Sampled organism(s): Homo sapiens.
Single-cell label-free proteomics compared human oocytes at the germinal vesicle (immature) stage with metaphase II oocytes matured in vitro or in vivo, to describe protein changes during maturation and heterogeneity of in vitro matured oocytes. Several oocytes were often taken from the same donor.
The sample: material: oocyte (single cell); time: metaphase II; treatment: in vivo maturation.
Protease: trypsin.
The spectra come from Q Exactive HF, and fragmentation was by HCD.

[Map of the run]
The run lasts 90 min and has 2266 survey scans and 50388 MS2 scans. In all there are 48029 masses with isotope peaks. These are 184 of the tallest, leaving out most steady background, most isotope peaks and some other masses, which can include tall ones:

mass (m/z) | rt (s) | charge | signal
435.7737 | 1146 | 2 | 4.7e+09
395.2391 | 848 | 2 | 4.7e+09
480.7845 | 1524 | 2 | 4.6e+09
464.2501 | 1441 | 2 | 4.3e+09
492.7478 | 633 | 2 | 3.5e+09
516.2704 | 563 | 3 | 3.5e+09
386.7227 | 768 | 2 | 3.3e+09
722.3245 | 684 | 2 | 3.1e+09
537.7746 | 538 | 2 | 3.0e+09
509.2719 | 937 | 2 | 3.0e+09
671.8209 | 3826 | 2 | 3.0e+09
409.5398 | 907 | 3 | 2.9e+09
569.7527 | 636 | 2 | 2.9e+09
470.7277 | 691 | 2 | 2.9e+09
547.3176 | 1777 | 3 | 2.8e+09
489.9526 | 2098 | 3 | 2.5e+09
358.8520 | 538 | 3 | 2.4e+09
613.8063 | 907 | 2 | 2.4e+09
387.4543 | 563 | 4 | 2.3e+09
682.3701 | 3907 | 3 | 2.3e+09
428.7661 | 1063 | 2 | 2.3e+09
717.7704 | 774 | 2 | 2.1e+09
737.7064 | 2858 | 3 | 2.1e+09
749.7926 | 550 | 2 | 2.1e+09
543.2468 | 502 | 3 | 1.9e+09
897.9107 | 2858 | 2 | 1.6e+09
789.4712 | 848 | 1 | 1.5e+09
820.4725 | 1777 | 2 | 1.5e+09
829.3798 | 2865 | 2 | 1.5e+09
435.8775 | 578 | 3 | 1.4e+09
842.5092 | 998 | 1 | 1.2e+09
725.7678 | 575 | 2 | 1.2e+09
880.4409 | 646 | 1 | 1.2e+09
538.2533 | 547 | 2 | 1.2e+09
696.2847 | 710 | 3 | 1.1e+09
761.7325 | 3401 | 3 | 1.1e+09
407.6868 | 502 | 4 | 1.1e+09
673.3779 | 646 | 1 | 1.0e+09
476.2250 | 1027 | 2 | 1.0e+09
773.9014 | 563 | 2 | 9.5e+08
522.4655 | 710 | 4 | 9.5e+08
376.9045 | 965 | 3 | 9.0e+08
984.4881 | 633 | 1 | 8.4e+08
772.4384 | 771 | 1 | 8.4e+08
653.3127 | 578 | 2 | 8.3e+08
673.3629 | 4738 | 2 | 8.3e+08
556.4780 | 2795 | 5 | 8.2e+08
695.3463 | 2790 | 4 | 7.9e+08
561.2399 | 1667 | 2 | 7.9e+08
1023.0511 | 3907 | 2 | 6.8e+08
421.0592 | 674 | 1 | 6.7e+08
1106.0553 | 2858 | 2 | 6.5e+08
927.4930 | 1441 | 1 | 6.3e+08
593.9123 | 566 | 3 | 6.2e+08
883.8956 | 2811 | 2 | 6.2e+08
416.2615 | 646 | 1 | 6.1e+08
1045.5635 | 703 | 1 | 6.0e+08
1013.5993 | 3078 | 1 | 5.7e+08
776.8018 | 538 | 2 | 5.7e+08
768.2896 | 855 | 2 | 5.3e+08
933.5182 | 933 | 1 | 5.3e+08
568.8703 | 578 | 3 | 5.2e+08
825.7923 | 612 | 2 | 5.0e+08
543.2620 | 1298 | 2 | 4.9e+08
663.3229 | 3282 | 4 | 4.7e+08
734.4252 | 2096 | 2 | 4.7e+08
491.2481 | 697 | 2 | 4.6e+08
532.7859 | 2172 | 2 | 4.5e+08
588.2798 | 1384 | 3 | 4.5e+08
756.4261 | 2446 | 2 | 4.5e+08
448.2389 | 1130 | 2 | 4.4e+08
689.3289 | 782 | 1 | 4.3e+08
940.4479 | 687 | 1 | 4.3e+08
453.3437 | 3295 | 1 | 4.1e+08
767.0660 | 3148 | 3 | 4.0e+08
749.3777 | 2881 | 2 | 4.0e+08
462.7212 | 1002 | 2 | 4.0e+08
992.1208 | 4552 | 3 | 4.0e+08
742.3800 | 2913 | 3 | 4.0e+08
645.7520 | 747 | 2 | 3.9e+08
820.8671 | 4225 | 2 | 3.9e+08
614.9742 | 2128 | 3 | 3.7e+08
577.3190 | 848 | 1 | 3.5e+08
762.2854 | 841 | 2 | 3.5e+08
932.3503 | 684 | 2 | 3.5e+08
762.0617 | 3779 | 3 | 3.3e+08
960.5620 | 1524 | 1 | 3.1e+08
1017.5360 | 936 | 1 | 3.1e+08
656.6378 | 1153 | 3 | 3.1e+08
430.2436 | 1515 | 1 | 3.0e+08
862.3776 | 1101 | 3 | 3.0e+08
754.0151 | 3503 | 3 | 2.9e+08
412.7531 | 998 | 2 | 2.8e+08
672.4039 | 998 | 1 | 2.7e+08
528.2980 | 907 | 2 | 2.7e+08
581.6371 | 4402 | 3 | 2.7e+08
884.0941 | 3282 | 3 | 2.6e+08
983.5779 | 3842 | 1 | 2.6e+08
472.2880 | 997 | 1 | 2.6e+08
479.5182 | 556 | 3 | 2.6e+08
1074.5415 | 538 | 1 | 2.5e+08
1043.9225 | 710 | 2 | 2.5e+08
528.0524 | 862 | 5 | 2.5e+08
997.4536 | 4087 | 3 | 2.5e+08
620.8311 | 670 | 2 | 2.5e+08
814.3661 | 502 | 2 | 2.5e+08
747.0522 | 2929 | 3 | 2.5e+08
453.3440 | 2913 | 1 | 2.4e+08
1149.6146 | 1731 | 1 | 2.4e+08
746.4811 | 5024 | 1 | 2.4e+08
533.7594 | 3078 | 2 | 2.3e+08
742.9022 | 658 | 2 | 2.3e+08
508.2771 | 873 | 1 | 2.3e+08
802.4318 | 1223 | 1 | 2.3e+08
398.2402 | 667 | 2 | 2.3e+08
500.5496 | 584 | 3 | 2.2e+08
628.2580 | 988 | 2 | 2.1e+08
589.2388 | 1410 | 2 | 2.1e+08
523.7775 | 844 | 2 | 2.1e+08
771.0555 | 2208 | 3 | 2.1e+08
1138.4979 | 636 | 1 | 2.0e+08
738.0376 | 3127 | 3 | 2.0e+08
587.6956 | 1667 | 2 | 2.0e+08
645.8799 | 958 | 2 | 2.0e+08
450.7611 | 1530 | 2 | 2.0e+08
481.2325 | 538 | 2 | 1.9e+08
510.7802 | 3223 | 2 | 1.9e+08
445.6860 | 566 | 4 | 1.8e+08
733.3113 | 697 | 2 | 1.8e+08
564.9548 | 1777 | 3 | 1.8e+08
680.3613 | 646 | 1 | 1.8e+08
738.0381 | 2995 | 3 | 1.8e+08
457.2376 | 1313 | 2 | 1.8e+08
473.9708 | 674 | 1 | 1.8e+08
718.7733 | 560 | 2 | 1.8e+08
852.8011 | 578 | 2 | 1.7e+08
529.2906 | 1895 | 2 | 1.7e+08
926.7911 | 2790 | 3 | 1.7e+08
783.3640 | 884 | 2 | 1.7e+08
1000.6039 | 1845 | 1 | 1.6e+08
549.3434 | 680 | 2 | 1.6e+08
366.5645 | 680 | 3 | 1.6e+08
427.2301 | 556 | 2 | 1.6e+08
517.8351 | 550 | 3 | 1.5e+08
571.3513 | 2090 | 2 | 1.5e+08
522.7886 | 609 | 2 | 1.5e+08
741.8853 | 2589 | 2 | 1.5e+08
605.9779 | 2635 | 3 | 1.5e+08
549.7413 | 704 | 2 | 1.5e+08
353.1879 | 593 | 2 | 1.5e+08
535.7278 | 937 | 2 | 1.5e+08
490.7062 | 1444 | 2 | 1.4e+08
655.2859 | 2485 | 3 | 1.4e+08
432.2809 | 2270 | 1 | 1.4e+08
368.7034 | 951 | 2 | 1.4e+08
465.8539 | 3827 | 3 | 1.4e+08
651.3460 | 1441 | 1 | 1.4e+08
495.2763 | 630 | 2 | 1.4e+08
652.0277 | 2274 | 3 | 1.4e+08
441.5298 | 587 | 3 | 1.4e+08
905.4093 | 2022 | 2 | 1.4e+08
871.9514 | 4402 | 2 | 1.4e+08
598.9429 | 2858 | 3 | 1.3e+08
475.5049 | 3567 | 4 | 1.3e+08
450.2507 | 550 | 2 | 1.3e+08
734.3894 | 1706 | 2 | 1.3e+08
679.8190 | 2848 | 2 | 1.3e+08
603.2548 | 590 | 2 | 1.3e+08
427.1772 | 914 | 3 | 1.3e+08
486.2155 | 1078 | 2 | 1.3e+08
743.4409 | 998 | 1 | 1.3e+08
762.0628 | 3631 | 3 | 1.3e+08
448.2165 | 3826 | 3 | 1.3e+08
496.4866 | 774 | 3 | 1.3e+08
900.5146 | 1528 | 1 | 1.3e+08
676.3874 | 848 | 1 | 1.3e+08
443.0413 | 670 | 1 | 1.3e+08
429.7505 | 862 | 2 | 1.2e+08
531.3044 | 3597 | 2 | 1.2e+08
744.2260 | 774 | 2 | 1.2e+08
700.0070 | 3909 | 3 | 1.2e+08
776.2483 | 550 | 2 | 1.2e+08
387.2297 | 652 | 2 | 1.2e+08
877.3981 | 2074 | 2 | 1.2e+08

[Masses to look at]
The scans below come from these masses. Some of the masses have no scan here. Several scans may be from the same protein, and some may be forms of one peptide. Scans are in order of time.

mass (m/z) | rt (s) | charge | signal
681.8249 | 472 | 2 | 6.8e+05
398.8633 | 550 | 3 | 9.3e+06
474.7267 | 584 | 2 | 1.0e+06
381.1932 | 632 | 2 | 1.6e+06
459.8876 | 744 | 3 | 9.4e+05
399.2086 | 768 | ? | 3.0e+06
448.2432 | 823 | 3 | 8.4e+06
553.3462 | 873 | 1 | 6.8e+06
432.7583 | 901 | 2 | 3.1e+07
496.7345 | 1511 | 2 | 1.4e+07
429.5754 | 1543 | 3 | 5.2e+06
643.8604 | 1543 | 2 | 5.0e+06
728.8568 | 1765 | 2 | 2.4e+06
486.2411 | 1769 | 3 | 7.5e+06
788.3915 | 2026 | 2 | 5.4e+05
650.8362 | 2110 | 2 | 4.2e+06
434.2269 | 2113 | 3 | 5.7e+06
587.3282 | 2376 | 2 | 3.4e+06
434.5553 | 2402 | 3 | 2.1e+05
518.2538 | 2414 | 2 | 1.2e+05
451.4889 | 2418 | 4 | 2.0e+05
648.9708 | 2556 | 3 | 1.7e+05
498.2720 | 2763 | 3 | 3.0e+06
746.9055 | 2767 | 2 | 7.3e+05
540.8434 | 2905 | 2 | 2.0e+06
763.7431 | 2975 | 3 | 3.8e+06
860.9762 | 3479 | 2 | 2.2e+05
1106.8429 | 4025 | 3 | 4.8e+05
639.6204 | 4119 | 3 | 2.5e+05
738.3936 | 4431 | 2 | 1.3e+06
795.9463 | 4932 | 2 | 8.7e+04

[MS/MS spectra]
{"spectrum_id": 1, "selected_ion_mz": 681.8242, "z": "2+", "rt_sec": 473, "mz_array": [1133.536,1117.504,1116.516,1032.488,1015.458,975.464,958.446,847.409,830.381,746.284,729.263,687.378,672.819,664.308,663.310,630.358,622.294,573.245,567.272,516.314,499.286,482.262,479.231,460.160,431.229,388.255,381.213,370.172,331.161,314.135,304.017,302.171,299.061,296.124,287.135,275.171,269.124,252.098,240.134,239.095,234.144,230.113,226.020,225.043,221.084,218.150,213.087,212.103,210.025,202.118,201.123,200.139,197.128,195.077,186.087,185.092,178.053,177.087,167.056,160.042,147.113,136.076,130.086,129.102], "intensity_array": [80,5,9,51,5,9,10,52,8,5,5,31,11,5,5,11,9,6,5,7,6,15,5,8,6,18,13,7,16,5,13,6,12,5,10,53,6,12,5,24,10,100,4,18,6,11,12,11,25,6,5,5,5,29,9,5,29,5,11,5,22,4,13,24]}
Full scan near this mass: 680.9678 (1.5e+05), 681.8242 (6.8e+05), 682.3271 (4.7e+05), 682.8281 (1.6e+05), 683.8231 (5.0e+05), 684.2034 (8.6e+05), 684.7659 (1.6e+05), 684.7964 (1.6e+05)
Peak labels: 147.113 = y1 | 218.150 = y2 | 275.171 = y3 | 388.255 = y4 | 516.314 = y5 | 630.358 = y6 | 687.378 = y7 | 847.409 = y8 | 975.464 = y9 | 1032.488 = y10 | 1133.536 = y11 | 567.272 = y11++ | 230.113 = b2 | 331.161 = b3 | 129.102 = y1-H2O | 130.086 = y1-NH3 | 200.139 = y2-H2O | 201.123 = y2-NH3 | 499.286 = y5-NH3 | 830.381 = y8-NH3 | 958.446 = y9-NH3 | 1015.458 = y10-NH3 | 1116.516 = y11-NH3 | 622.294 = y12-H2O++ | 212.103 = b2-H2O | 213.087 = b2-NH3 | 314.135 = b3-NH3 | 370.172 = b4-H2O | 202.118 = a2 | 672.819 = prec-H2O++ | 186.087 = internal-GQ | 269.124 = internal-QTG-H2O | 287.135 = internal-QTG | 460.160 = internal-QC[+57.0215]GN
Hits:
- TQTGQC[+57.0215]GNQIGAK	firm, 99%
Source protein: Tubulin beta 8B (TUBB8B, A6NNZ2)

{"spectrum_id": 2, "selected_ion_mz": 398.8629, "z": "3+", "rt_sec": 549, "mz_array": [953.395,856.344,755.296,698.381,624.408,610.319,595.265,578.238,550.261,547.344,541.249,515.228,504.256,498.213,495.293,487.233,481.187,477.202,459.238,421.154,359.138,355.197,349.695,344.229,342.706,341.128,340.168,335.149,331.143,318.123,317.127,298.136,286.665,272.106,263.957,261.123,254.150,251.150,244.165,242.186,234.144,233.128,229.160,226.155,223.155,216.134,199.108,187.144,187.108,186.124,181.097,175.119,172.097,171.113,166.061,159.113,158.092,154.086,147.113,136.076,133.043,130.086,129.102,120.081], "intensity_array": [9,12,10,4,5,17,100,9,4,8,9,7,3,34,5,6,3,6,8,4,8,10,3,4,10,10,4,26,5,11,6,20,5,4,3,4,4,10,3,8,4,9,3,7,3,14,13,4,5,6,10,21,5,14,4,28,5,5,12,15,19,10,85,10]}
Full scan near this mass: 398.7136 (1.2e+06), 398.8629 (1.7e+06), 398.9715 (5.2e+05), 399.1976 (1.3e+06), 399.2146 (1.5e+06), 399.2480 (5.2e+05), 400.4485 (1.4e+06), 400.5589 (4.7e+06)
Peak labels: 175.119 = y1 | 335.149 = y2 | 498.213 = y3 | 595.265 = y4 | 298.136 = y4++ | 755.296 = y5 | 856.344 = y6 | 953.395 = y7 | 477.202 = y7++ | 541.249 = y8++ | 242.186 = b2 | 158.092 = y1-NH3 | 318.123 = y2-NH3 | 481.187 = y3-NH3 | 578.238 = y4-NH3 | 171.113 = internal-PT-CO | 181.097 = internal-PT-H2O | 199.108 = internal-PT | 226.155 = internal-KP | 233.128 = internal-PY-CO | 261.123 = internal-PY | 341.128 = internal-PTC[+57.0215]-H2O | 359.138 = internal-PTC[+57.0215] | 421.154 = internal-C[+57.0215]PY | 487.233 = internal-KPTC[+57.0215] | 133.043 = immonium C(cam) | 136.076 = immonium Y
Hits:
- IKPTC[+57.0215]PYC[+57.0215]R	firm, 99%
Source protein: Glutaredoxin-1 (GLRX, P35754)

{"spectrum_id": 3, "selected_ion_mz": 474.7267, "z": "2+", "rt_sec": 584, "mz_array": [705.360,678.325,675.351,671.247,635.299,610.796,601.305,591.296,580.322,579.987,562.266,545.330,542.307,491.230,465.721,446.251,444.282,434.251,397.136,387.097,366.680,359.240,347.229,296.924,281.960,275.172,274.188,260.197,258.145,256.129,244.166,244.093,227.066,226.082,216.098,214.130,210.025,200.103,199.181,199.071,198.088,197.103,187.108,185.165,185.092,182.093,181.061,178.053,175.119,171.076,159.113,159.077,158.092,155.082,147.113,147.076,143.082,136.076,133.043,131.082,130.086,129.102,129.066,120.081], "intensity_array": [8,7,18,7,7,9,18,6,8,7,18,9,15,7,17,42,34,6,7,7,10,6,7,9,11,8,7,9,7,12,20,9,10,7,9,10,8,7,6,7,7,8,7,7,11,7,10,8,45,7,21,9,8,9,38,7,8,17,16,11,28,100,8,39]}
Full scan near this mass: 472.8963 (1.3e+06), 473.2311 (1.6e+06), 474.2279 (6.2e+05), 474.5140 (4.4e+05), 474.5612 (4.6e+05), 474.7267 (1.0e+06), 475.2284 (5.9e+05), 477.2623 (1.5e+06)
Peak labels: 147.113 = y1 | 260.197 = y2 | 347.229 = y3 | 444.282 = y4 | 545.330 = y5 | 705.360 = y6 | 244.093 = b2 | 129.102 = y1-H2O | 130.086 = y1-NH3 | 214.130 = y4-NH3++ | 226.082 = b2-H2O | 227.066 = b2-NH3 | 387.097 = b3-NH3 | 671.247 = b6-H2O | 216.098 = a2 | 465.721 = prec-H2O++ | 133.043 = immonium C(cam)
Hits:
- QDC[+57.0215]TPSLK	firm, 99%
Source protein: Low density lipoprotein receptor adapter protein 1 (LDLRAP1, Q5SW96)

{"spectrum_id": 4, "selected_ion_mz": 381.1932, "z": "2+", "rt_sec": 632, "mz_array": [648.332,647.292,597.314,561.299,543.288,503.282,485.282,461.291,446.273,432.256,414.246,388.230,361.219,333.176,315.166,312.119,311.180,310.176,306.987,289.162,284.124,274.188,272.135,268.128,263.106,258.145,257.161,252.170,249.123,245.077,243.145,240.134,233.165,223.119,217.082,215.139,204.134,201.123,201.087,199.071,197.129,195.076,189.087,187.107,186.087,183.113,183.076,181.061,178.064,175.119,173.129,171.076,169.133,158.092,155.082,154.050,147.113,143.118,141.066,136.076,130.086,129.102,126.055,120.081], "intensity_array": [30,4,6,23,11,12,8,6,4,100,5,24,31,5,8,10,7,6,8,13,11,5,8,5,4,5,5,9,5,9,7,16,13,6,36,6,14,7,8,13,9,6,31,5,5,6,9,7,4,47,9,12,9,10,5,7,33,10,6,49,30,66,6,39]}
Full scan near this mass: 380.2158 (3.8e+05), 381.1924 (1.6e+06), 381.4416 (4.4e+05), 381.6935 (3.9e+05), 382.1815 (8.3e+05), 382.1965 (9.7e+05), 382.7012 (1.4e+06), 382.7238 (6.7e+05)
Peak labels: 175.119 = y1 | 274.188 = y2 | 361.219 = y3 | 432.256 = y4 | 561.299 = y5 | 648.332 = y6 | 201.087 = b2 | 158.092 = y1-NH3 | 257.161 = y2-NH3 | 414.246 = y4-H2O | 543.288 = y5-H2O | 183.076 = b2-H2O | 312.119 = b3-H2O | 240.134 = internal-ASV-H2O | 258.145 = internal-ASV
Hits:
- [+42.0106]-ASEASVR	firm, 99%
Source protein: T-cell leukemia/lymphoma protein 1B (TCL1B, O95988)

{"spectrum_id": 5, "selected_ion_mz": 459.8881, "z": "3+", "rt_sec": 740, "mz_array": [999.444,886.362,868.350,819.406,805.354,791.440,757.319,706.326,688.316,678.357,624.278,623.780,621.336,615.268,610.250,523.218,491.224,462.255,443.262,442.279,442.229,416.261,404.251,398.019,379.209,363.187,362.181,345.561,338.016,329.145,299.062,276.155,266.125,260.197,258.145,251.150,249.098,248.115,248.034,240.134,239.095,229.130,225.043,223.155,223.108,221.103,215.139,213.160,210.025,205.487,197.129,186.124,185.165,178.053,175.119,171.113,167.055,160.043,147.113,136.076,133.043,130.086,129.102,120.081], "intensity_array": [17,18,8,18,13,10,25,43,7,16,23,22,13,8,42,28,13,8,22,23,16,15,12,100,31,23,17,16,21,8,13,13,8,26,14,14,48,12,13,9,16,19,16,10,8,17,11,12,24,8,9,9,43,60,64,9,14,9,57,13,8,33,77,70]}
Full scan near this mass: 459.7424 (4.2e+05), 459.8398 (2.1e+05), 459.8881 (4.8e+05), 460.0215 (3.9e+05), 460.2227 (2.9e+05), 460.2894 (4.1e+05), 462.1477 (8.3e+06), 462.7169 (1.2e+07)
Peak labels: 147.113 = y1 | 276.155 = y2 | 363.187 = y3 | 523.218 = y4 | 610.250 = y5 | 757.319 = y6 | 886.362 = y7 | 999.444 = y8 | 379.209 = b3 | 621.336 = b5 | 129.102 = y1-H2O | 130.086 = y1-NH3 | 258.145 = y2-H2O | 868.350 = y7-H2O | 491.224 = y8-H2O++ | 623.780 = y10-H2O++ | 624.278 = y10-NH3++ | 362.181 = b3-NH3 | 120.081 = immonium F | 133.043 = immonium C(cam)
Hits:
- IQHLEFSC[+57.0215]SEK	firm, 99%
Source protein: Voltage-gated hydrogen channel 1 (HVCN1, Q96D96)

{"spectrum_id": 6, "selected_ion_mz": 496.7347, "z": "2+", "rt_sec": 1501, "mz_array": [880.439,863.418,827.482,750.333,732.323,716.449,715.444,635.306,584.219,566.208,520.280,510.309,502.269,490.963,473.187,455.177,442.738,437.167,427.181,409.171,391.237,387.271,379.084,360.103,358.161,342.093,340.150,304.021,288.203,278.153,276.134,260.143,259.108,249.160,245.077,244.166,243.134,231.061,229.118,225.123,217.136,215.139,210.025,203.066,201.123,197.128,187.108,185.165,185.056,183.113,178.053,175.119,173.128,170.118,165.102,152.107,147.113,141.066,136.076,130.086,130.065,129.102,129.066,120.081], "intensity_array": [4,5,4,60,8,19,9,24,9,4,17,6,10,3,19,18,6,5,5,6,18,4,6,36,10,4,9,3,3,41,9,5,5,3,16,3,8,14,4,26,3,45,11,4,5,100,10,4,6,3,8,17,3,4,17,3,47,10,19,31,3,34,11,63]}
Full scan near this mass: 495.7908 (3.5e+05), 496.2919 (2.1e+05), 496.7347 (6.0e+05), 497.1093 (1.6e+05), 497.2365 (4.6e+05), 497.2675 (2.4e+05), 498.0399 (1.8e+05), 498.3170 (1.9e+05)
Peak labels: 147.113 = y1 | 278.153 = y2 | 391.237 = y3 | 520.280 = y4 | 635.306 = y5 | 750.333 = y6 | 863.418 = y7 | 243.134 = b2 | 358.161 = b3 | 473.187 = b4 | 129.102 = y1-H2O | 130.086 = y1-NH3 | 260.143 = y2-H2O | 502.269 = y4-H2O | 732.323 = y6-H2O | 225.123 = b2-H2O | 340.150 = b3-H2O | 455.177 = b4-H2O | 584.219 = b5-H2O | 215.139 = a2 | 201.123 = internal-LD-CO | 203.066 = internal-DD-CO | 229.118 = internal-LD | 231.061 = internal-DD | 245.077 = internal-DE | 342.093 = internal-DDE-H2O | 360.103 = internal-DDE
Hits:
- ELDDELMK	firm, 99%
Source protein: Ketimine reductase mu-crystallin (CRYM, Q14894)

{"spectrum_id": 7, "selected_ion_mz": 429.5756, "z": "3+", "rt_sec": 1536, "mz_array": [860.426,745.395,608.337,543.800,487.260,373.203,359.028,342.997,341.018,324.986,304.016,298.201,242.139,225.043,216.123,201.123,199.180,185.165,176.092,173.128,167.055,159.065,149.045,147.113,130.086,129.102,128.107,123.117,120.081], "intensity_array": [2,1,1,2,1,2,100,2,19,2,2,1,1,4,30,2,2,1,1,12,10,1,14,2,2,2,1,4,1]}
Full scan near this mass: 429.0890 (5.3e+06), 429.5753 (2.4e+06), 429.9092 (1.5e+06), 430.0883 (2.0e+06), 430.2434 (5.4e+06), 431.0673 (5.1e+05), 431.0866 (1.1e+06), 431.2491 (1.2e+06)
Peak labels: 147.113 = y1 | 608.337 = y6 | 745.395 = y7 | 373.203 = y7++ | 860.426 = y8 | 487.260 = y9++ | 543.800 = y10++ | 201.123 = b2 | 129.102 = y1-H2O | 130.086 = y1-NH3 | 173.128 = a2 | 120.081 = immonium F
Hits:
- TVIIDHGSGFLK	good, 90%
Source protein: Actin-like protein 8 (ACTL8, Q9H568)

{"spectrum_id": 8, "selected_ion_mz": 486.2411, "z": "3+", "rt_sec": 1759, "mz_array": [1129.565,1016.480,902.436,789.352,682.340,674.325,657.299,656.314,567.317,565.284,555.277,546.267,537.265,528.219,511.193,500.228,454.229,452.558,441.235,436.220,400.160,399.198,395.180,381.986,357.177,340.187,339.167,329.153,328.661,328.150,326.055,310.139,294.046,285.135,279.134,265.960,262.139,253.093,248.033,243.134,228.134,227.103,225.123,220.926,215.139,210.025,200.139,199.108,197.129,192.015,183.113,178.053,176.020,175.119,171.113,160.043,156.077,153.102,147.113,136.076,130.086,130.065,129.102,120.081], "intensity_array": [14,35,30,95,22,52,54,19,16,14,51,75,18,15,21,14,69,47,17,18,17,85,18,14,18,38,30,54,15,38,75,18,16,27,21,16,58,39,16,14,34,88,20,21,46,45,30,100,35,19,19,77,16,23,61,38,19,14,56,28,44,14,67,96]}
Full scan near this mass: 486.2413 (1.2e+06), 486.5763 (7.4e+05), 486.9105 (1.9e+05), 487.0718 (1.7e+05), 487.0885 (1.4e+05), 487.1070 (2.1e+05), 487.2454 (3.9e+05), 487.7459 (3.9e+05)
Peak labels: 147.113 = y1 | 262.139 = y2 | 399.198 = y3 | 546.267 = y4 | 674.325 = y5 | 789.352 = y6 | 395.180 = y6++ | 902.436 = y7 | 1016.480 = y8 | 1129.565 = y9 | 565.284 = y9++ | 452.558 = y11+++ | 199.108 = b2 | 328.150 = b3 | 441.235 = b4 | 555.277 = b5 | 129.102 = y1-H2O | 130.086 = y1-NH3 | 656.314 = y5-H2O | 657.299 = y5-NH3 | 328.661 = y5-H2O++ | 329.153 = y5-NH3++ | 500.228 = y8-NH3++ | 310.139 = b3-H2O | 537.265 = b5-H2O | 171.113 = a2 | 200.139 = internal-LN-CO | 215.139 = internal-EL-CO | 225.123 = internal-EL-H2O | 227.103 = internal-PE | 228.134 = internal-LN | 243.134 = internal-EL | 253.093 = internal-HD | 285.135 = internal-FH | 339.167 = internal-ELN-H2O | 340.187 = internal-PEL | 357.177 = internal-ELN | 400.160 = internal-FHD | 454.229 = internal-PELN | 528.219 = internal-DQFH | 567.317 = internal-PELNL | 682.340 = internal-PELNLD | 120.081 = immonium F
Hits:
- TPELNLDQFHDK	firm, 98%
Source protein: Calnexin (CANX, P27824)

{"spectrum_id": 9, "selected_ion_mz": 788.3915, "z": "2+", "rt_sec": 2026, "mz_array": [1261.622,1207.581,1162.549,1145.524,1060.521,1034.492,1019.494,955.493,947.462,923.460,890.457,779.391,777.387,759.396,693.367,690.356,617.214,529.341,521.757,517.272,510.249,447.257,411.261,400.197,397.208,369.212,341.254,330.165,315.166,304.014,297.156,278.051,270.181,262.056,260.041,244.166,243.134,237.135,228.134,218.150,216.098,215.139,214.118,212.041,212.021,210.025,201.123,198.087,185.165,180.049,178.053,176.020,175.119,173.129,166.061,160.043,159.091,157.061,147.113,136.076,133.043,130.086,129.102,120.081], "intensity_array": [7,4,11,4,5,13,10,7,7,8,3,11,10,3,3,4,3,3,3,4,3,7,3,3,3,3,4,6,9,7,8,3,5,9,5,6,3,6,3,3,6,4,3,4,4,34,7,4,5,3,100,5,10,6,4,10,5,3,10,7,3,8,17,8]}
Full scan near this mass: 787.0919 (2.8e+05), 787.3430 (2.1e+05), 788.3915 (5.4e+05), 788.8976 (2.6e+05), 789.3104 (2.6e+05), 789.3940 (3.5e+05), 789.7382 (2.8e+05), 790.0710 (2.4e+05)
Peak labels: 175.119 = y1 | 517.272 = y5 | 759.396 = y7 | 947.462 = y9 | 1034.492 = y10 | 1162.549 = y11 | 1261.622 = y12 | 216.098 = b2 | 315.166 = b3 | 1145.524 = y11-NH3 | 198.087 = b2-H2O | 297.156 = b3-H2O | 397.208 = b4-NH3 | 779.391 = prec-H2O++ | 228.134 = internal-AGV
Hits:
- QSVVQSGMLEAGVDR	firm, 99%
Source protein: Biorientation of chromosomes in cell division protein 1 (BOD1, Q96IK1)

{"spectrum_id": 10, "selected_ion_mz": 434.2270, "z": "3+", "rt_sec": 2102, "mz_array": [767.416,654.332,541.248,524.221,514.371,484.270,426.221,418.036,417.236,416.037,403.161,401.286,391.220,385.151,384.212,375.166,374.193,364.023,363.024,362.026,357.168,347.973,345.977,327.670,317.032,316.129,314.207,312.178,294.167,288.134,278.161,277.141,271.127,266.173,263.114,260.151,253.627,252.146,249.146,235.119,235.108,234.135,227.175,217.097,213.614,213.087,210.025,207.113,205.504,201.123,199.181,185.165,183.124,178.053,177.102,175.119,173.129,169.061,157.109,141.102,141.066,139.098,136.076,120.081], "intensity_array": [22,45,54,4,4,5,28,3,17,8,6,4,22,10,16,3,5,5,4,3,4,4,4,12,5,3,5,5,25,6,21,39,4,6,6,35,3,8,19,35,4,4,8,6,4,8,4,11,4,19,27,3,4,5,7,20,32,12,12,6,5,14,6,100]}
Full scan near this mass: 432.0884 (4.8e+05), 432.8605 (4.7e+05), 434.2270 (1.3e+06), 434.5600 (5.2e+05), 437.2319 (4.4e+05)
Peak labels: 175.119 = y1 | 312.178 = y2 | 426.221 = y3 | 213.614 = y3++ | 541.248 = y4 | 271.127 = y4++ | 654.332 = y5 | 327.670 = y5++ | 767.416 = y6 | 384.212 = y6++ | 484.270 = y8++ | 157.109 = y1-H2O | 294.167 = y2-H2O | 524.221 = y4-NH3 | 169.061 = b2-H2O | 316.129 = b3-H2O | 403.161 = b4-H2O | 173.129 = internal-SL-CO | 199.181 = internal-LL-CO | 201.123 = internal-SL | 207.113 = internal-FS-CO | 217.097 = internal-FS-H2O | 227.175 = internal-LL | 235.108 = internal-FS | 314.207 = internal-SLL | 120.081 = immonium F
Hits:
- EGFSLLIDNHR	firm, 99%
Source protein: Zona pellucida sperm-binding protein 2 (ZP2, Q05996)

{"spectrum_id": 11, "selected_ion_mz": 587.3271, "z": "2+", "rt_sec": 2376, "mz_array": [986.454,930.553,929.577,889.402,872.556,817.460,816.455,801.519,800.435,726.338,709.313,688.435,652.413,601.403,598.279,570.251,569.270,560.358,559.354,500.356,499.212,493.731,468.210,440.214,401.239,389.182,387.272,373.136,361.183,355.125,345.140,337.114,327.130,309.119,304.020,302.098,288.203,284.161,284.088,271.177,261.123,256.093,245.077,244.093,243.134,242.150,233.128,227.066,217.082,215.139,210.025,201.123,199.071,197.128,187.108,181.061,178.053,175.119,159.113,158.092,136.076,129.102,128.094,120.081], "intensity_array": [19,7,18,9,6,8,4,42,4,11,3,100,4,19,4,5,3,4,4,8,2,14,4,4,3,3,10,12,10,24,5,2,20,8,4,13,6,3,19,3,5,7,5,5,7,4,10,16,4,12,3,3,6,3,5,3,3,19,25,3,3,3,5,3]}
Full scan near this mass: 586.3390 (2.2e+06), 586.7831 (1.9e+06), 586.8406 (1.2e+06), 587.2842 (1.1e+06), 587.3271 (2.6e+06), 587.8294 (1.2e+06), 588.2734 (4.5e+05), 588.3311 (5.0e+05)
Peak labels: 175.119 = y1 | 288.203 = y2 | 387.272 = y3 | 500.356 = y4 | 601.403 = y5 | 688.435 = y6 | 801.519 = y7 | 872.556 = y8 | 929.577 = y9 | 245.077 = b2 | 302.098 = b3 | 373.136 = b4 | 158.092 = y1-NH3 | 271.177 = y2-NH3 | 227.066 = b2-H2O | 284.088 = b3-H2O | 355.125 = b4-H2O | 468.210 = b5-H2O | 217.082 = a2 | 345.140 = a4 | 197.128 = internal-TI-H2O | 201.123 = internal-IS | 215.139 = internal-TI | 242.150 = internal-GAI | 244.093 = internal-DGA | 401.239 = internal-STIV
Hits:
- EDGAISTIVLR	firm, 99%
Source protein: T-complex protein 1 subunit theta (CCT8, P50990)

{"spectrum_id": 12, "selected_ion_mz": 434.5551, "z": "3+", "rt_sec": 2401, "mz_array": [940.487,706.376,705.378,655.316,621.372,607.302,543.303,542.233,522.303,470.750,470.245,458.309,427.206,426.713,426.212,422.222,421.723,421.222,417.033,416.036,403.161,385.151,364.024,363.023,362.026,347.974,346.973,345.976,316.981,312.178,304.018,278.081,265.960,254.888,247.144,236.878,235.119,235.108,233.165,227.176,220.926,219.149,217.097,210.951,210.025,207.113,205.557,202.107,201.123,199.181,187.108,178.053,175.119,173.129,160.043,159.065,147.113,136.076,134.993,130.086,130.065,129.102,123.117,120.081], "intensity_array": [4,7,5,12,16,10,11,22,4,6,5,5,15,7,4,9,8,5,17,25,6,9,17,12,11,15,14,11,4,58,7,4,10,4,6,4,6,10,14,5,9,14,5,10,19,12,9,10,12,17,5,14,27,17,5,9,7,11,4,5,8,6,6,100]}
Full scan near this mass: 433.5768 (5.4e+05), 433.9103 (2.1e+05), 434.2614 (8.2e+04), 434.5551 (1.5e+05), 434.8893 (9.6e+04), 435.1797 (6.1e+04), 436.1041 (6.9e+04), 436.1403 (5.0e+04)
Compared with scan 10, this peptide measures about 0.98 Da heavier. The peaks in common include that scan's y1 and y2. Moved by the same mass: scan 10's y3 to 427.206, y4 to 542.233, y5 to 655.316.
Peak labels: 175.119 = y1 | 312.178 = y2 | 427.206 = y3 | 542.233 = y4 | 655.316 = y5 | 403.161 = b4-H2O | 120.081 = immonium F
Hits:
- EGFSLLIDN[+0.9840]HR	firm, 99%
Source protein: Zona pellucida sperm-binding protein 2 (ZP2, Q05996)

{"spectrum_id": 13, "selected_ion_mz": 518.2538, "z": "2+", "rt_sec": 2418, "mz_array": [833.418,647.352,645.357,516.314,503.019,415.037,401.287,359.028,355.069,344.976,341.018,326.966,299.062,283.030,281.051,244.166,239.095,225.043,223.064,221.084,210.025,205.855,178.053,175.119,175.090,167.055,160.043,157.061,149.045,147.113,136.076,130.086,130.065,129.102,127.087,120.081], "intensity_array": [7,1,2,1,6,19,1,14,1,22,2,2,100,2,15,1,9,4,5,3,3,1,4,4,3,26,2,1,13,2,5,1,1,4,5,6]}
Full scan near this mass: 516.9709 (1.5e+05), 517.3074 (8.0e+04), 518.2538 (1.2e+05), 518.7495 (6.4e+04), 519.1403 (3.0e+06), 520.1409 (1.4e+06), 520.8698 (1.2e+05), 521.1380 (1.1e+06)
Peak labels: 175.119 = y1 | 401.287 = y3 | 516.314 = y4 | 645.357 = y5 | 833.418 = y7 | 175.090 = a2
Hits:
- AMGMEDILR	good, 90%
Source protein: LisH domain-containing protein ARMC9 (ARMC9, Q7Z3E5)

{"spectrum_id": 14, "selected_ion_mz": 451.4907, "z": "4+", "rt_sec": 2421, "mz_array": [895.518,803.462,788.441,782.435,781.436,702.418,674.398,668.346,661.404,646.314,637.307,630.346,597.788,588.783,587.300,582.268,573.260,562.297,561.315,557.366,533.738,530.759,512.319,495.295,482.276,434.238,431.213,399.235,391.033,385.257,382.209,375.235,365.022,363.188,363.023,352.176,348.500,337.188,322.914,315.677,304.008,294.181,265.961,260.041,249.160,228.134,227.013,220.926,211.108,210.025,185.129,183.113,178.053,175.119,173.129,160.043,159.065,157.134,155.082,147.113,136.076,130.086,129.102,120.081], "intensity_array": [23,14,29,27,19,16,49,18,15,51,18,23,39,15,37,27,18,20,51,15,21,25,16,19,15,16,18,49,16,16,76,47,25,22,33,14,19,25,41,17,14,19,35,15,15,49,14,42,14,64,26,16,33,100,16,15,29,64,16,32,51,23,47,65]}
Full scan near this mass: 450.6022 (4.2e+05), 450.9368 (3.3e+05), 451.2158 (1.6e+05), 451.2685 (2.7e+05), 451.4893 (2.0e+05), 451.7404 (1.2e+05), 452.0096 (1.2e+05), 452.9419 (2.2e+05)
Peak labels: 147.113 = y1 | 363.188 = y3 | 630.346 = y6 | 315.677 = y6++ | 597.788 = y12++ | 646.314 = y13++ | 399.235 = b4 | 512.319 = b5 | 530.759 = b11++ | 587.300 = b12++ | 129.102 = y1-H2O | 130.086 = y1-NH3 | 588.783 = y12-H2O++ | 637.307 = y13-H2O++ | 382.209 = b4-NH3 | 495.295 = b5-NH3
Hits:
- KGVNLPGAAVDLPAVSEK, carrying a potassium ion in place of a proton (+37.956 Da) at an undetermined site	tentative, 40%
- none of these	tentative, 60%
Source protein: Pyruvate kinase PKM (PKM, P14618), if the peptide is right

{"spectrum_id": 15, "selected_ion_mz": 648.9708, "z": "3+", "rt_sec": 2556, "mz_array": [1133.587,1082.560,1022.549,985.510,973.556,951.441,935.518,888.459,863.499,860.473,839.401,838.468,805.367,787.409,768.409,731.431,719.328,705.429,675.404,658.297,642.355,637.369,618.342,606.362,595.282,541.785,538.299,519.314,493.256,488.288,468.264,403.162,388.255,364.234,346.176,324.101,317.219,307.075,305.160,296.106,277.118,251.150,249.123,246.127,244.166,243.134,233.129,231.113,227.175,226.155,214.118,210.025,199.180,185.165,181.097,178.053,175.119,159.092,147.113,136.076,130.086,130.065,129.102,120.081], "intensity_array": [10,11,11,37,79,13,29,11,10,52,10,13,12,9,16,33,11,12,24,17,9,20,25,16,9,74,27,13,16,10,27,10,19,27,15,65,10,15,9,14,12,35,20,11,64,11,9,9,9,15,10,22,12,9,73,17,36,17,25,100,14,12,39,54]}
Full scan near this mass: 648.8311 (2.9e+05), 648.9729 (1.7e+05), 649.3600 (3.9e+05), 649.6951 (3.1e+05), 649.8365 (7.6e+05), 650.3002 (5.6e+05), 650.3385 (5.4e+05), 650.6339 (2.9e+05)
Peak labels: 175.119 = y1 | 538.299 = y4 | 637.369 = y5 | 768.409 = y6 | 658.297 = b6 | 805.367 = b7 | 120.081 = immonium F | 136.076 = immonium Y
Hits:
- ARPDSMFEDQMVYTVR	good, 90%
Source protein: Amidophosphoribosyltransferase (PPAT, Q06203)

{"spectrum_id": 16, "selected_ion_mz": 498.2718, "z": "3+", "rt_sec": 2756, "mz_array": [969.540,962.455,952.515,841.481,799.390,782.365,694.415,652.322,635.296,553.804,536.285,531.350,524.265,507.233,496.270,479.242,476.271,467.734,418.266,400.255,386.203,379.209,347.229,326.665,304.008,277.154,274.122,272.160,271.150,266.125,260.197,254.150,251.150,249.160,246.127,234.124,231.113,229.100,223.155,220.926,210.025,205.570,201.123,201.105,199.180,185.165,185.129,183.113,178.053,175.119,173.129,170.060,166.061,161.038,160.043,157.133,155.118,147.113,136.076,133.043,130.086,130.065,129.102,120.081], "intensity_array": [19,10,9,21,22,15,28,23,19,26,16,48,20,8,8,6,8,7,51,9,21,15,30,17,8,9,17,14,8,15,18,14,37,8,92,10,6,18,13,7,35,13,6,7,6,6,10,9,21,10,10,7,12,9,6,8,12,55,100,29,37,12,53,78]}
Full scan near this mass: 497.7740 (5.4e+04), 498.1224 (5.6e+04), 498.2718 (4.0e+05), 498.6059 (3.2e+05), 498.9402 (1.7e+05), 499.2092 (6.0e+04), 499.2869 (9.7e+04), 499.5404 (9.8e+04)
Peak labels: 147.113 = y1 | 260.197 = y2 | 347.229 = y3 | 418.266 = y4 | 531.350 = y5 | 694.415 = y6 | 841.481 = y7 | 969.540 = y8 | 553.804 = y9++ | 274.122 = b2 | 524.265 = b4 | 652.322 = b5 | 326.665 = b5++ | 799.390 = b6 | 962.455 = b7 | 129.102 = y1-H2O | 130.086 = y1-NH3 | 400.255 = y4-H2O | 201.123 = y4-NH3++ | 952.515 = y8-NH3 | 476.271 = y8-H2O++ | 635.296 = b5-NH3 | 782.365 = b6-NH3 | 133.043 = a1 | 246.127 = a2 | 496.270 = a4 | 157.133 = internal-LA-CO | 185.129 = internal-LA | 223.155 = internal-LH-CO | 249.160 = internal-YL-CO | 251.150 = internal-LH | 254.150 = internal-LAS-H2O | 266.125 = internal-HQ | 272.160 = internal-LAS | 277.154 = internal-YL | 379.209 = internal-LHQ | 120.081 = immonium F | 136.076 = immonium Y
Hits:
- C[+57.0215]LLHQFYLASLK	firm, 99%
Source protein: Zona pellucida sperm-binding protein 2 (ZP2, Q05996)

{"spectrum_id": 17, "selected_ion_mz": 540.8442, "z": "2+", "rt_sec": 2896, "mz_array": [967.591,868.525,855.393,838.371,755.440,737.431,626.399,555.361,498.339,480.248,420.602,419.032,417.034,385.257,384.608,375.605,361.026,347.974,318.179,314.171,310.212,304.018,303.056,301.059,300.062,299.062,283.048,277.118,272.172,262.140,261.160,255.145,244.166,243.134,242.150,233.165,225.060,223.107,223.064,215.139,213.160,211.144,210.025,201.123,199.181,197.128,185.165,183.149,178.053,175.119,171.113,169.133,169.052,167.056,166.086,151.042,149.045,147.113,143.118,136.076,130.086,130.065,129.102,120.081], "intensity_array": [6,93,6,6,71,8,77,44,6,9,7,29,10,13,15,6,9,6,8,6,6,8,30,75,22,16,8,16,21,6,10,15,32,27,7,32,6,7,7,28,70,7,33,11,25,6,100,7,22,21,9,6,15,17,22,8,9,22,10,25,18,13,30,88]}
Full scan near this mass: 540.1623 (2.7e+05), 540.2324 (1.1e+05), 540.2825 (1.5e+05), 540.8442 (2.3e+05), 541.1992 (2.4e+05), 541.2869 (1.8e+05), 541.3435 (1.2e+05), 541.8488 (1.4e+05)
Peak labels: 175.119 = y1 | 272.172 = y2 | 385.257 = y3 | 498.339 = y4 | 555.361 = y5 | 626.399 = y6 | 755.440 = y7 | 868.525 = y8 | 967.591 = y9 | 213.160 = b2 | 255.145 = y2-NH3 | 737.431 = y7-H2O | 185.165 = a2 | 242.150 = internal-AGL | 314.171 = internal-IEA
Hits:
- LVIEAGLIPR	firm, 99%
Source protein: Importin subunit alpha-8 (KPNA7, A9QM74)

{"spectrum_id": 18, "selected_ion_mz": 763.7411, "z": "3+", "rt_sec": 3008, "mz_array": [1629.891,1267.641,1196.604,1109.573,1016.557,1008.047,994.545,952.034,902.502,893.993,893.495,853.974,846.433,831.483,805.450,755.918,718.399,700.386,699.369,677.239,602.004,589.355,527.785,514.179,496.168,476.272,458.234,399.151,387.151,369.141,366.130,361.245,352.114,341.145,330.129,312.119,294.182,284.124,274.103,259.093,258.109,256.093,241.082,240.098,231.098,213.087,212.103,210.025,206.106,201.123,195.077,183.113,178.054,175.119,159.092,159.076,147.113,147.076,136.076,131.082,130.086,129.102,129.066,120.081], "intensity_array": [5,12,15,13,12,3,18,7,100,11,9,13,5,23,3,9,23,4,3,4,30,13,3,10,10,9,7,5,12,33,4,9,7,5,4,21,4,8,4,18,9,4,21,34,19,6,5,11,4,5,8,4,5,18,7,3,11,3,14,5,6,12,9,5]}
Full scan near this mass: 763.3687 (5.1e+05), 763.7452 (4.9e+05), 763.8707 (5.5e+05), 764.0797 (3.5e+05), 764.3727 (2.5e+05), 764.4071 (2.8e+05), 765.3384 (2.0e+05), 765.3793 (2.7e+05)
Peak labels: 175.119 = y1 | 458.234 = y4 | 527.785 = y9++ | 699.369 = y12++ | 755.918 = y13++ | 805.450 = y14++ | 853.974 = y15++ | 902.502 = y16++ | 952.034 = y17++ | 1016.557 = y18++ | 258.109 = b2 | 387.151 = b3 | 893.495 = y16-H2O++ | 893.993 = y16-NH3++ | 1008.047 = y18-NH3++ | 240.098 = b2-H2O | 241.082 = b2-NH3 | 369.141 = b3-H2O | 213.087 = internal-TE-H2O | 231.098 = internal-TE | 284.124 = internal-PAD | 294.182 = internal-VPP
Hits:
- EQEVPPVIITETPLREPADR	firm, 99%
Source protein: Actin-like protein 8 (ACTL8, Q9H568)
Probable co-eluting peptide: EEASDYLELDTIK, 2+, precursor 763.37. Ions: 147.113 = y1 | 259.093 = b2 | 330.129 = b3 | 361.245 = y3 | 476.272 = y4 | 589.355 = y5 | 718.399 = y6 | 831.483 = y7 | 994.545 = y8 | 1109.573 = y9 | 1196.604 = y10 | 1267.641 = y11

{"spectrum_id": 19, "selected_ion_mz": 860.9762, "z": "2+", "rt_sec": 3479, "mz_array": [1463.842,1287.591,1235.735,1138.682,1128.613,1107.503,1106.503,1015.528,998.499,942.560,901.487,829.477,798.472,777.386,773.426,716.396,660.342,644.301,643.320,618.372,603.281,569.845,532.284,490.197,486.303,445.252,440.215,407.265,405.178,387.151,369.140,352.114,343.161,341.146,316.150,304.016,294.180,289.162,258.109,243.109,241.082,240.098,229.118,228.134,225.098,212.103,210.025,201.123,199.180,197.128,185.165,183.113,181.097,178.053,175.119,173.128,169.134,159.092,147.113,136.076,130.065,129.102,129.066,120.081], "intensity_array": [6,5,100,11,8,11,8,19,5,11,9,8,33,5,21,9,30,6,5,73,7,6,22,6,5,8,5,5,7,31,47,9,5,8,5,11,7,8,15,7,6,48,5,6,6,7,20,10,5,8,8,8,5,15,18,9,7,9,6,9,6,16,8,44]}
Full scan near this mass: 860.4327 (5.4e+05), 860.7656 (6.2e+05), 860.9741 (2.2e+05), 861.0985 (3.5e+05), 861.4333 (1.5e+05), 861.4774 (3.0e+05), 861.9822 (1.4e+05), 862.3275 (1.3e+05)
Against scan 18, the neutral mass is about 568.26 Da lighter. Recurring here: scan 18's b2, b3 and y1. Moved by the same mass, divided by the ion's charge: scan 18's y15++ to 569.845 (y10++ here), y16++ to 618.372 (y11++ here).
Peak labels: 175.119 = y1 | 486.303 = y4 | 716.396 = y6 | 829.477 = y7 | 942.560 = y8 | 1138.682 = y10 | 569.845 = y10++ | 1235.735 = y11 | 618.372 = y11++ | 1463.842 = y13 | 258.109 = b2 | 387.151 = b3 | 240.098 = b2-H2O | 241.082 = b2-NH3 | 369.140 = b3-H2O | 169.134 = internal-VP-CO | 197.128 = internal-VP | 201.123 = internal-EV-CO | 229.118 = internal-EV | 294.180 = internal-VPP | 407.265 = internal-PPVI
Hits:
- EQEVPPVIITETPLR	firm, 99%
Source protein: Actin-like protein 8 (ACTL8, Q9H568)

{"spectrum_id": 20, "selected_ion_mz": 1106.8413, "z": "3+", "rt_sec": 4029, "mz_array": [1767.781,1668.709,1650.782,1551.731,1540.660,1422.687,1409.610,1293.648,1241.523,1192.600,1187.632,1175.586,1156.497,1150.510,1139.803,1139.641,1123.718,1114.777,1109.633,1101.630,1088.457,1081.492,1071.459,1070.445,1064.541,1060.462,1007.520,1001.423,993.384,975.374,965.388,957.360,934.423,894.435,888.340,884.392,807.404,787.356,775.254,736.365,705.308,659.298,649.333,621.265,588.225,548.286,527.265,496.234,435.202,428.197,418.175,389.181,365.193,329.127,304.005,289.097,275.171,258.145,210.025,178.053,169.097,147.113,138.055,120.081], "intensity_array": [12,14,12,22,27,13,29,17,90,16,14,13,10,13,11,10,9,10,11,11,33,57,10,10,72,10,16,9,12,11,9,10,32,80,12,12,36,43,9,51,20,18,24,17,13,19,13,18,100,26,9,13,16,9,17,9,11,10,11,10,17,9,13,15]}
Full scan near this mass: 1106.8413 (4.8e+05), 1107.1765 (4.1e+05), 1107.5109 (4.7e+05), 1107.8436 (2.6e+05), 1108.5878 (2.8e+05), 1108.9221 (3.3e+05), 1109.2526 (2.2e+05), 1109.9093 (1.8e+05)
Peak labels: 147.113 = y1 | 275.171 = y2 | 435.202 = y3 | 548.286 = y4 | 649.333 = y5 | 736.365 = y6 | 807.404 = y7 | 894.435 = y8 | 1007.520 = y9 | 1064.541 = y10 | 1192.600 = y11 | 1293.648 = y12 | 1422.687 = y13 | 1551.731 = y14 | 365.193 = b4 | 496.234 = b5 | 659.298 = b6 | 787.356 = b7 | 934.423 = b8 | 1081.492 = b9 | 1241.523 = b10 | 621.265 = b10++ | 1409.610 = b12 | 705.308 = b12++ | 1540.660 = b13 | 1668.709 = b14 | 1767.781 = b15 | 884.392 = b15++ | 1156.497 = b20++ | 258.145 = y2-NH3 | 418.175 = y3-NH3 | 169.097 = internal-PA | 289.097 = internal-C[+57.0215]Q | 329.127 = internal-C[+57.0215]PA | 428.197 = internal-PAMQ | 527.265 = internal-PAMQV | 120.081 = immonium F
Hits:
- HGAVMYQFFC[+57.0215]PAMQVEETQGLSASTIC[+57.0215]QK	firm, 99%
Source protein: Zona pellucida sperm-binding protein 2 (ZP2, Q05996)

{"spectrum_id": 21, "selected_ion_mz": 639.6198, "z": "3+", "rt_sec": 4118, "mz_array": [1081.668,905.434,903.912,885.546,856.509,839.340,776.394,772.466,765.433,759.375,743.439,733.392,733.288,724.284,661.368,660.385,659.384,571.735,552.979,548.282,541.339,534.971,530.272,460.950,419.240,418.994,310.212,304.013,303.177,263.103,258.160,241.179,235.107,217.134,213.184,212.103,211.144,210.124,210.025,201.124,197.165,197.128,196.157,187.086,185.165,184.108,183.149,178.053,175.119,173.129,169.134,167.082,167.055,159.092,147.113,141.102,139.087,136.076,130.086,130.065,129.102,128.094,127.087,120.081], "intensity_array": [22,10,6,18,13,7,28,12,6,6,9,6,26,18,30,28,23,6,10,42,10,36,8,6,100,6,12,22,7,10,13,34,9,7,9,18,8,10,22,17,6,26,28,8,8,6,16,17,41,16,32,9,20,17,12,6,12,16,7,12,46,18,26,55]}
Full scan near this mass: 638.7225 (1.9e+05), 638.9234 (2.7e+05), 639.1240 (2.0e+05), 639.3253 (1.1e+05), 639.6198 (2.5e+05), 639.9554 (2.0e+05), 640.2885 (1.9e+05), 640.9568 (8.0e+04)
Peak labels: 175.119 = y1 | 419.240 = y3 | 210.124 = y3++ | 548.282 = y4 | 661.368 = y5 | 776.394 = y6 | 905.434 = y7 | 530.272 = y4-H2O | 759.375 = y6-NH3 | 120.081 = immonium F
Hits:
- KIPNPDFFEDLEPFR, carrying an iron(III) ion in place of three protons (+52.911 Da) at an undetermined site	tentative, 40%
- none of these	tentative, 60%
Source protein: Calnexin (CANX, P27824), if the peptide is right

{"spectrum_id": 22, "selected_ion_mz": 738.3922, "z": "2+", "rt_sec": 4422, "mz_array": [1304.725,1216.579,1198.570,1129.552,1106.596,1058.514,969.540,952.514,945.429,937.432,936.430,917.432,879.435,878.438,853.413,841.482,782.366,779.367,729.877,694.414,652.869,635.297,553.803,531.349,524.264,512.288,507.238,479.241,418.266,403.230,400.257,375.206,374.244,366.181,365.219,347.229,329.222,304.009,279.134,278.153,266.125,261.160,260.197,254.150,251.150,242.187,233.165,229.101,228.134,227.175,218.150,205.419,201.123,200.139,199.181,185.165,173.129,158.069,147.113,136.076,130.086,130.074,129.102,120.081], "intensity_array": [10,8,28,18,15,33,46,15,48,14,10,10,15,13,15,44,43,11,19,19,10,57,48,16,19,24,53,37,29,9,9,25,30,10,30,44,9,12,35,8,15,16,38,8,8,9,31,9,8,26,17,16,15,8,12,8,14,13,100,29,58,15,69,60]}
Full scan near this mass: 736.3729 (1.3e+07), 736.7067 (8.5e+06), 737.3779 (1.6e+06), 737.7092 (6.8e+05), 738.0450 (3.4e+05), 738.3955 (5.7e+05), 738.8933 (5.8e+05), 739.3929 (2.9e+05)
Against scan 16, this peptide measures about 17.02 Da lighter. The peaks in common include that scan's y2, y3, y4, y5, y6, y7, y8 and y9++. Shifted by that mass: scan 16's b4 to 507.238, b5 to 635.297, b6 to 782.366, b7 to 945.429.
Peak labels: 147.113 = y1 | 260.197 = y2 | 347.229 = y3 | 418.266 = y4 | 531.349 = y5 | 694.414 = y6 | 841.482 = y7 | 969.540 = y8 | 1106.596 = y9 | 553.803 = y9++ | 507.238 = b4 | 635.297 = b5 | 782.366 = b6 | 945.429 = b7 | 1058.514 = b8 | 1129.552 = b9 | 1216.579 = b10 | 129.102 = y1-H2O | 130.086 = y1-NH3 | 242.187 = y2-H2O | 329.222 = y3-H2O | 400.257 = y4-H2O | 952.514 = y8-NH3 | 1198.570 = b10-H2O | 229.101 = a2 | 479.241 = a4 | 917.432 = a7 | 729.877 = prec-NH3++ | 173.129 = internal-SL-CO | 199.181 = internal-LL-CO | 201.123 = internal-SL | 227.175 = internal-LL | 251.150 = internal-LH | 266.125 = internal-HQ | 120.081 = immonium F | 136.076 = immonium Y
Hits:
- C[+39.9949]LLHQFYLASLK	fair, 70%
- none of these	speculative, 30%
Source protein: Zona pellucida sperm-binding protein 2 (ZP2, Q05996), if the peptide is right

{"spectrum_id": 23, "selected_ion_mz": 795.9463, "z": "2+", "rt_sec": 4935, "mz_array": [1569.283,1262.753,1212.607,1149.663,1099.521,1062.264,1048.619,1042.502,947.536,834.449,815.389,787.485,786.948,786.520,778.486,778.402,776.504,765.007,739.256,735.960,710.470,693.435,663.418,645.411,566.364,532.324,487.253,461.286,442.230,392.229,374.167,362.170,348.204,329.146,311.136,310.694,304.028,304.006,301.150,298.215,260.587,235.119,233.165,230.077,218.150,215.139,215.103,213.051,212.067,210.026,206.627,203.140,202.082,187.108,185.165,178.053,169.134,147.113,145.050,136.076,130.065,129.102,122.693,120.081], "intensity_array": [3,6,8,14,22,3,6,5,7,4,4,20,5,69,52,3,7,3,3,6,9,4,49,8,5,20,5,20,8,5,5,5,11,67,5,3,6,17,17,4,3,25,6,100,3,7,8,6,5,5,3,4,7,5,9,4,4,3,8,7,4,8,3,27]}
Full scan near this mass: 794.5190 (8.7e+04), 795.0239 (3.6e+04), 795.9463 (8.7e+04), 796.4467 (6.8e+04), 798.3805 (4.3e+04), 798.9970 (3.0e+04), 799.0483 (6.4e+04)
Peak labels: 203.140 = y2 | 566.364 = y5 | 663.418 = y6 | 776.504 = y7 | 1048.619 = y10 | 1149.663 = y11 | 1262.753 = y12 | 230.077 = b2 | 329.146 = b3 | 442.230 = b4 | 815.389 = b8 | 298.215 = y3-H2O | 212.067 = b2-H2O | 213.051 = b2-NH3 | 311.136 = b3-H2O | 202.082 = a2 | 301.150 = a3 | 786.948 = prec-H2O++ | 348.204 = internal-IPH | 374.167 = internal-TSNA | 461.286 = internal-IPHL | 532.324 = internal-PHLLA
Hits:
- DNVITSNAIPHLLAL	firm, 99%
Source protein: Importin subunit alpha-8 (KPNA7, A9QM74)

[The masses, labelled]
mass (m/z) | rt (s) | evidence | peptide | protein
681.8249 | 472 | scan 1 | TQTGQC[+57.0215]GNQIGAK | TUBB8B
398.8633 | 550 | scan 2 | IKPTC[+57.0215]PYC[+57.0215]R | GLRX
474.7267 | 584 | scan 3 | QDC[+57.0215]TPSLK | LDLRAP1
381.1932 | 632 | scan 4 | [+42.0106]-ASEASVR | TCL1B
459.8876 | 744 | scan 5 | IQHLEFSC[+57.0215]SEK | HVCN1
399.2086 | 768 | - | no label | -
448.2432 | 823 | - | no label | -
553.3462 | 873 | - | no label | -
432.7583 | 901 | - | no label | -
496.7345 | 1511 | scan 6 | ELDDELMK | CRYM
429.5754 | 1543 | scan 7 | TVIIDHGSGFLK | ACTL8
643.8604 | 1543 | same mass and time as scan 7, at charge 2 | TVIIDHGSGFLK | ACTL8
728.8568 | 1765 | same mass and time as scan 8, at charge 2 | TPELNLDQFHDK | CANX
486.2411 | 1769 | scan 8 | TPELNLDQFHDK | CANX
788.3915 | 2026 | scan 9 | QSVVQSGMLEAGVDR | BOD1
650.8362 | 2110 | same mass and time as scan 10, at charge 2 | EGFSLLIDNHR | ZP2
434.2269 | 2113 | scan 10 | EGFSLLIDNHR | ZP2
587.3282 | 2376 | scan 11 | EDGAISTIVLR | CCT8
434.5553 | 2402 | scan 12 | EGFSLLIDN[+0.9840]HR | ZP2
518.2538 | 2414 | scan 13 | AMGMEDILR | ARMC9
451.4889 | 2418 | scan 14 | KGVNLPGAAVDLPAVSEK with a potassium ion in place of a proton (+37.956 Da) (unlocalised) (only a guess) | PKM, if the peptide is right
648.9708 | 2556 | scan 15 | ARPDSMFEDQMVYTVR | PPAT
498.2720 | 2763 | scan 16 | C[+57.0215]LLHQFYLASLK | ZP2
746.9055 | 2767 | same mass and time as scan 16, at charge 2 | C[+57.0215]LLHQFYLASLK | ZP2
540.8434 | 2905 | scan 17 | LVIEAGLIPR | KPNA7
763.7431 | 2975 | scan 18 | EQEVPPVIITETPLREPADR | ACTL8
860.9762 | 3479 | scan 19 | EQEVPPVIITETPLR | ACTL8
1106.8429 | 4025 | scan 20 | HGAVMYQFFC[+57.0215]PAMQVEETQGLSASTIC[+57.0215]QK | ZP2
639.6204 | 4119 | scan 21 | KIPNPDFFEDLEPFR, carrying an iron(III) ion in place of three protons (+52.911 Da) at an undetermined site (only a guess) | CANX, if the peptide is right
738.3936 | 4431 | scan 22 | C[+39.9949]LLHQFYLASLK (uncertain) | ZP2, if the peptide is right
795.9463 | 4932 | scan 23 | DNVITSNAIPHLLAL | KPNA7

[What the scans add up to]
- Scans 7, 18 and 19: 3 peptides of Actin-like protein 8 (ACTL8, Q9H568). These scans cover residues 5-16 and 92-111 of its 366 residues.
- Scans 10, 12, 16 and 20: 3 peptides of Zona pellucida sperm-binding protein 2 (ZP2, Q05996). These scans cover residues 129-157, 205-215 and 329-340 of its 745 residues. Scan 22 may belong here too.
- Scans 17 and 23: 2 peptides of Importin subunit alpha-8 (KPNA7, A9QM74). These scans cover residues 108-117 and 192-206 of its 516 residues.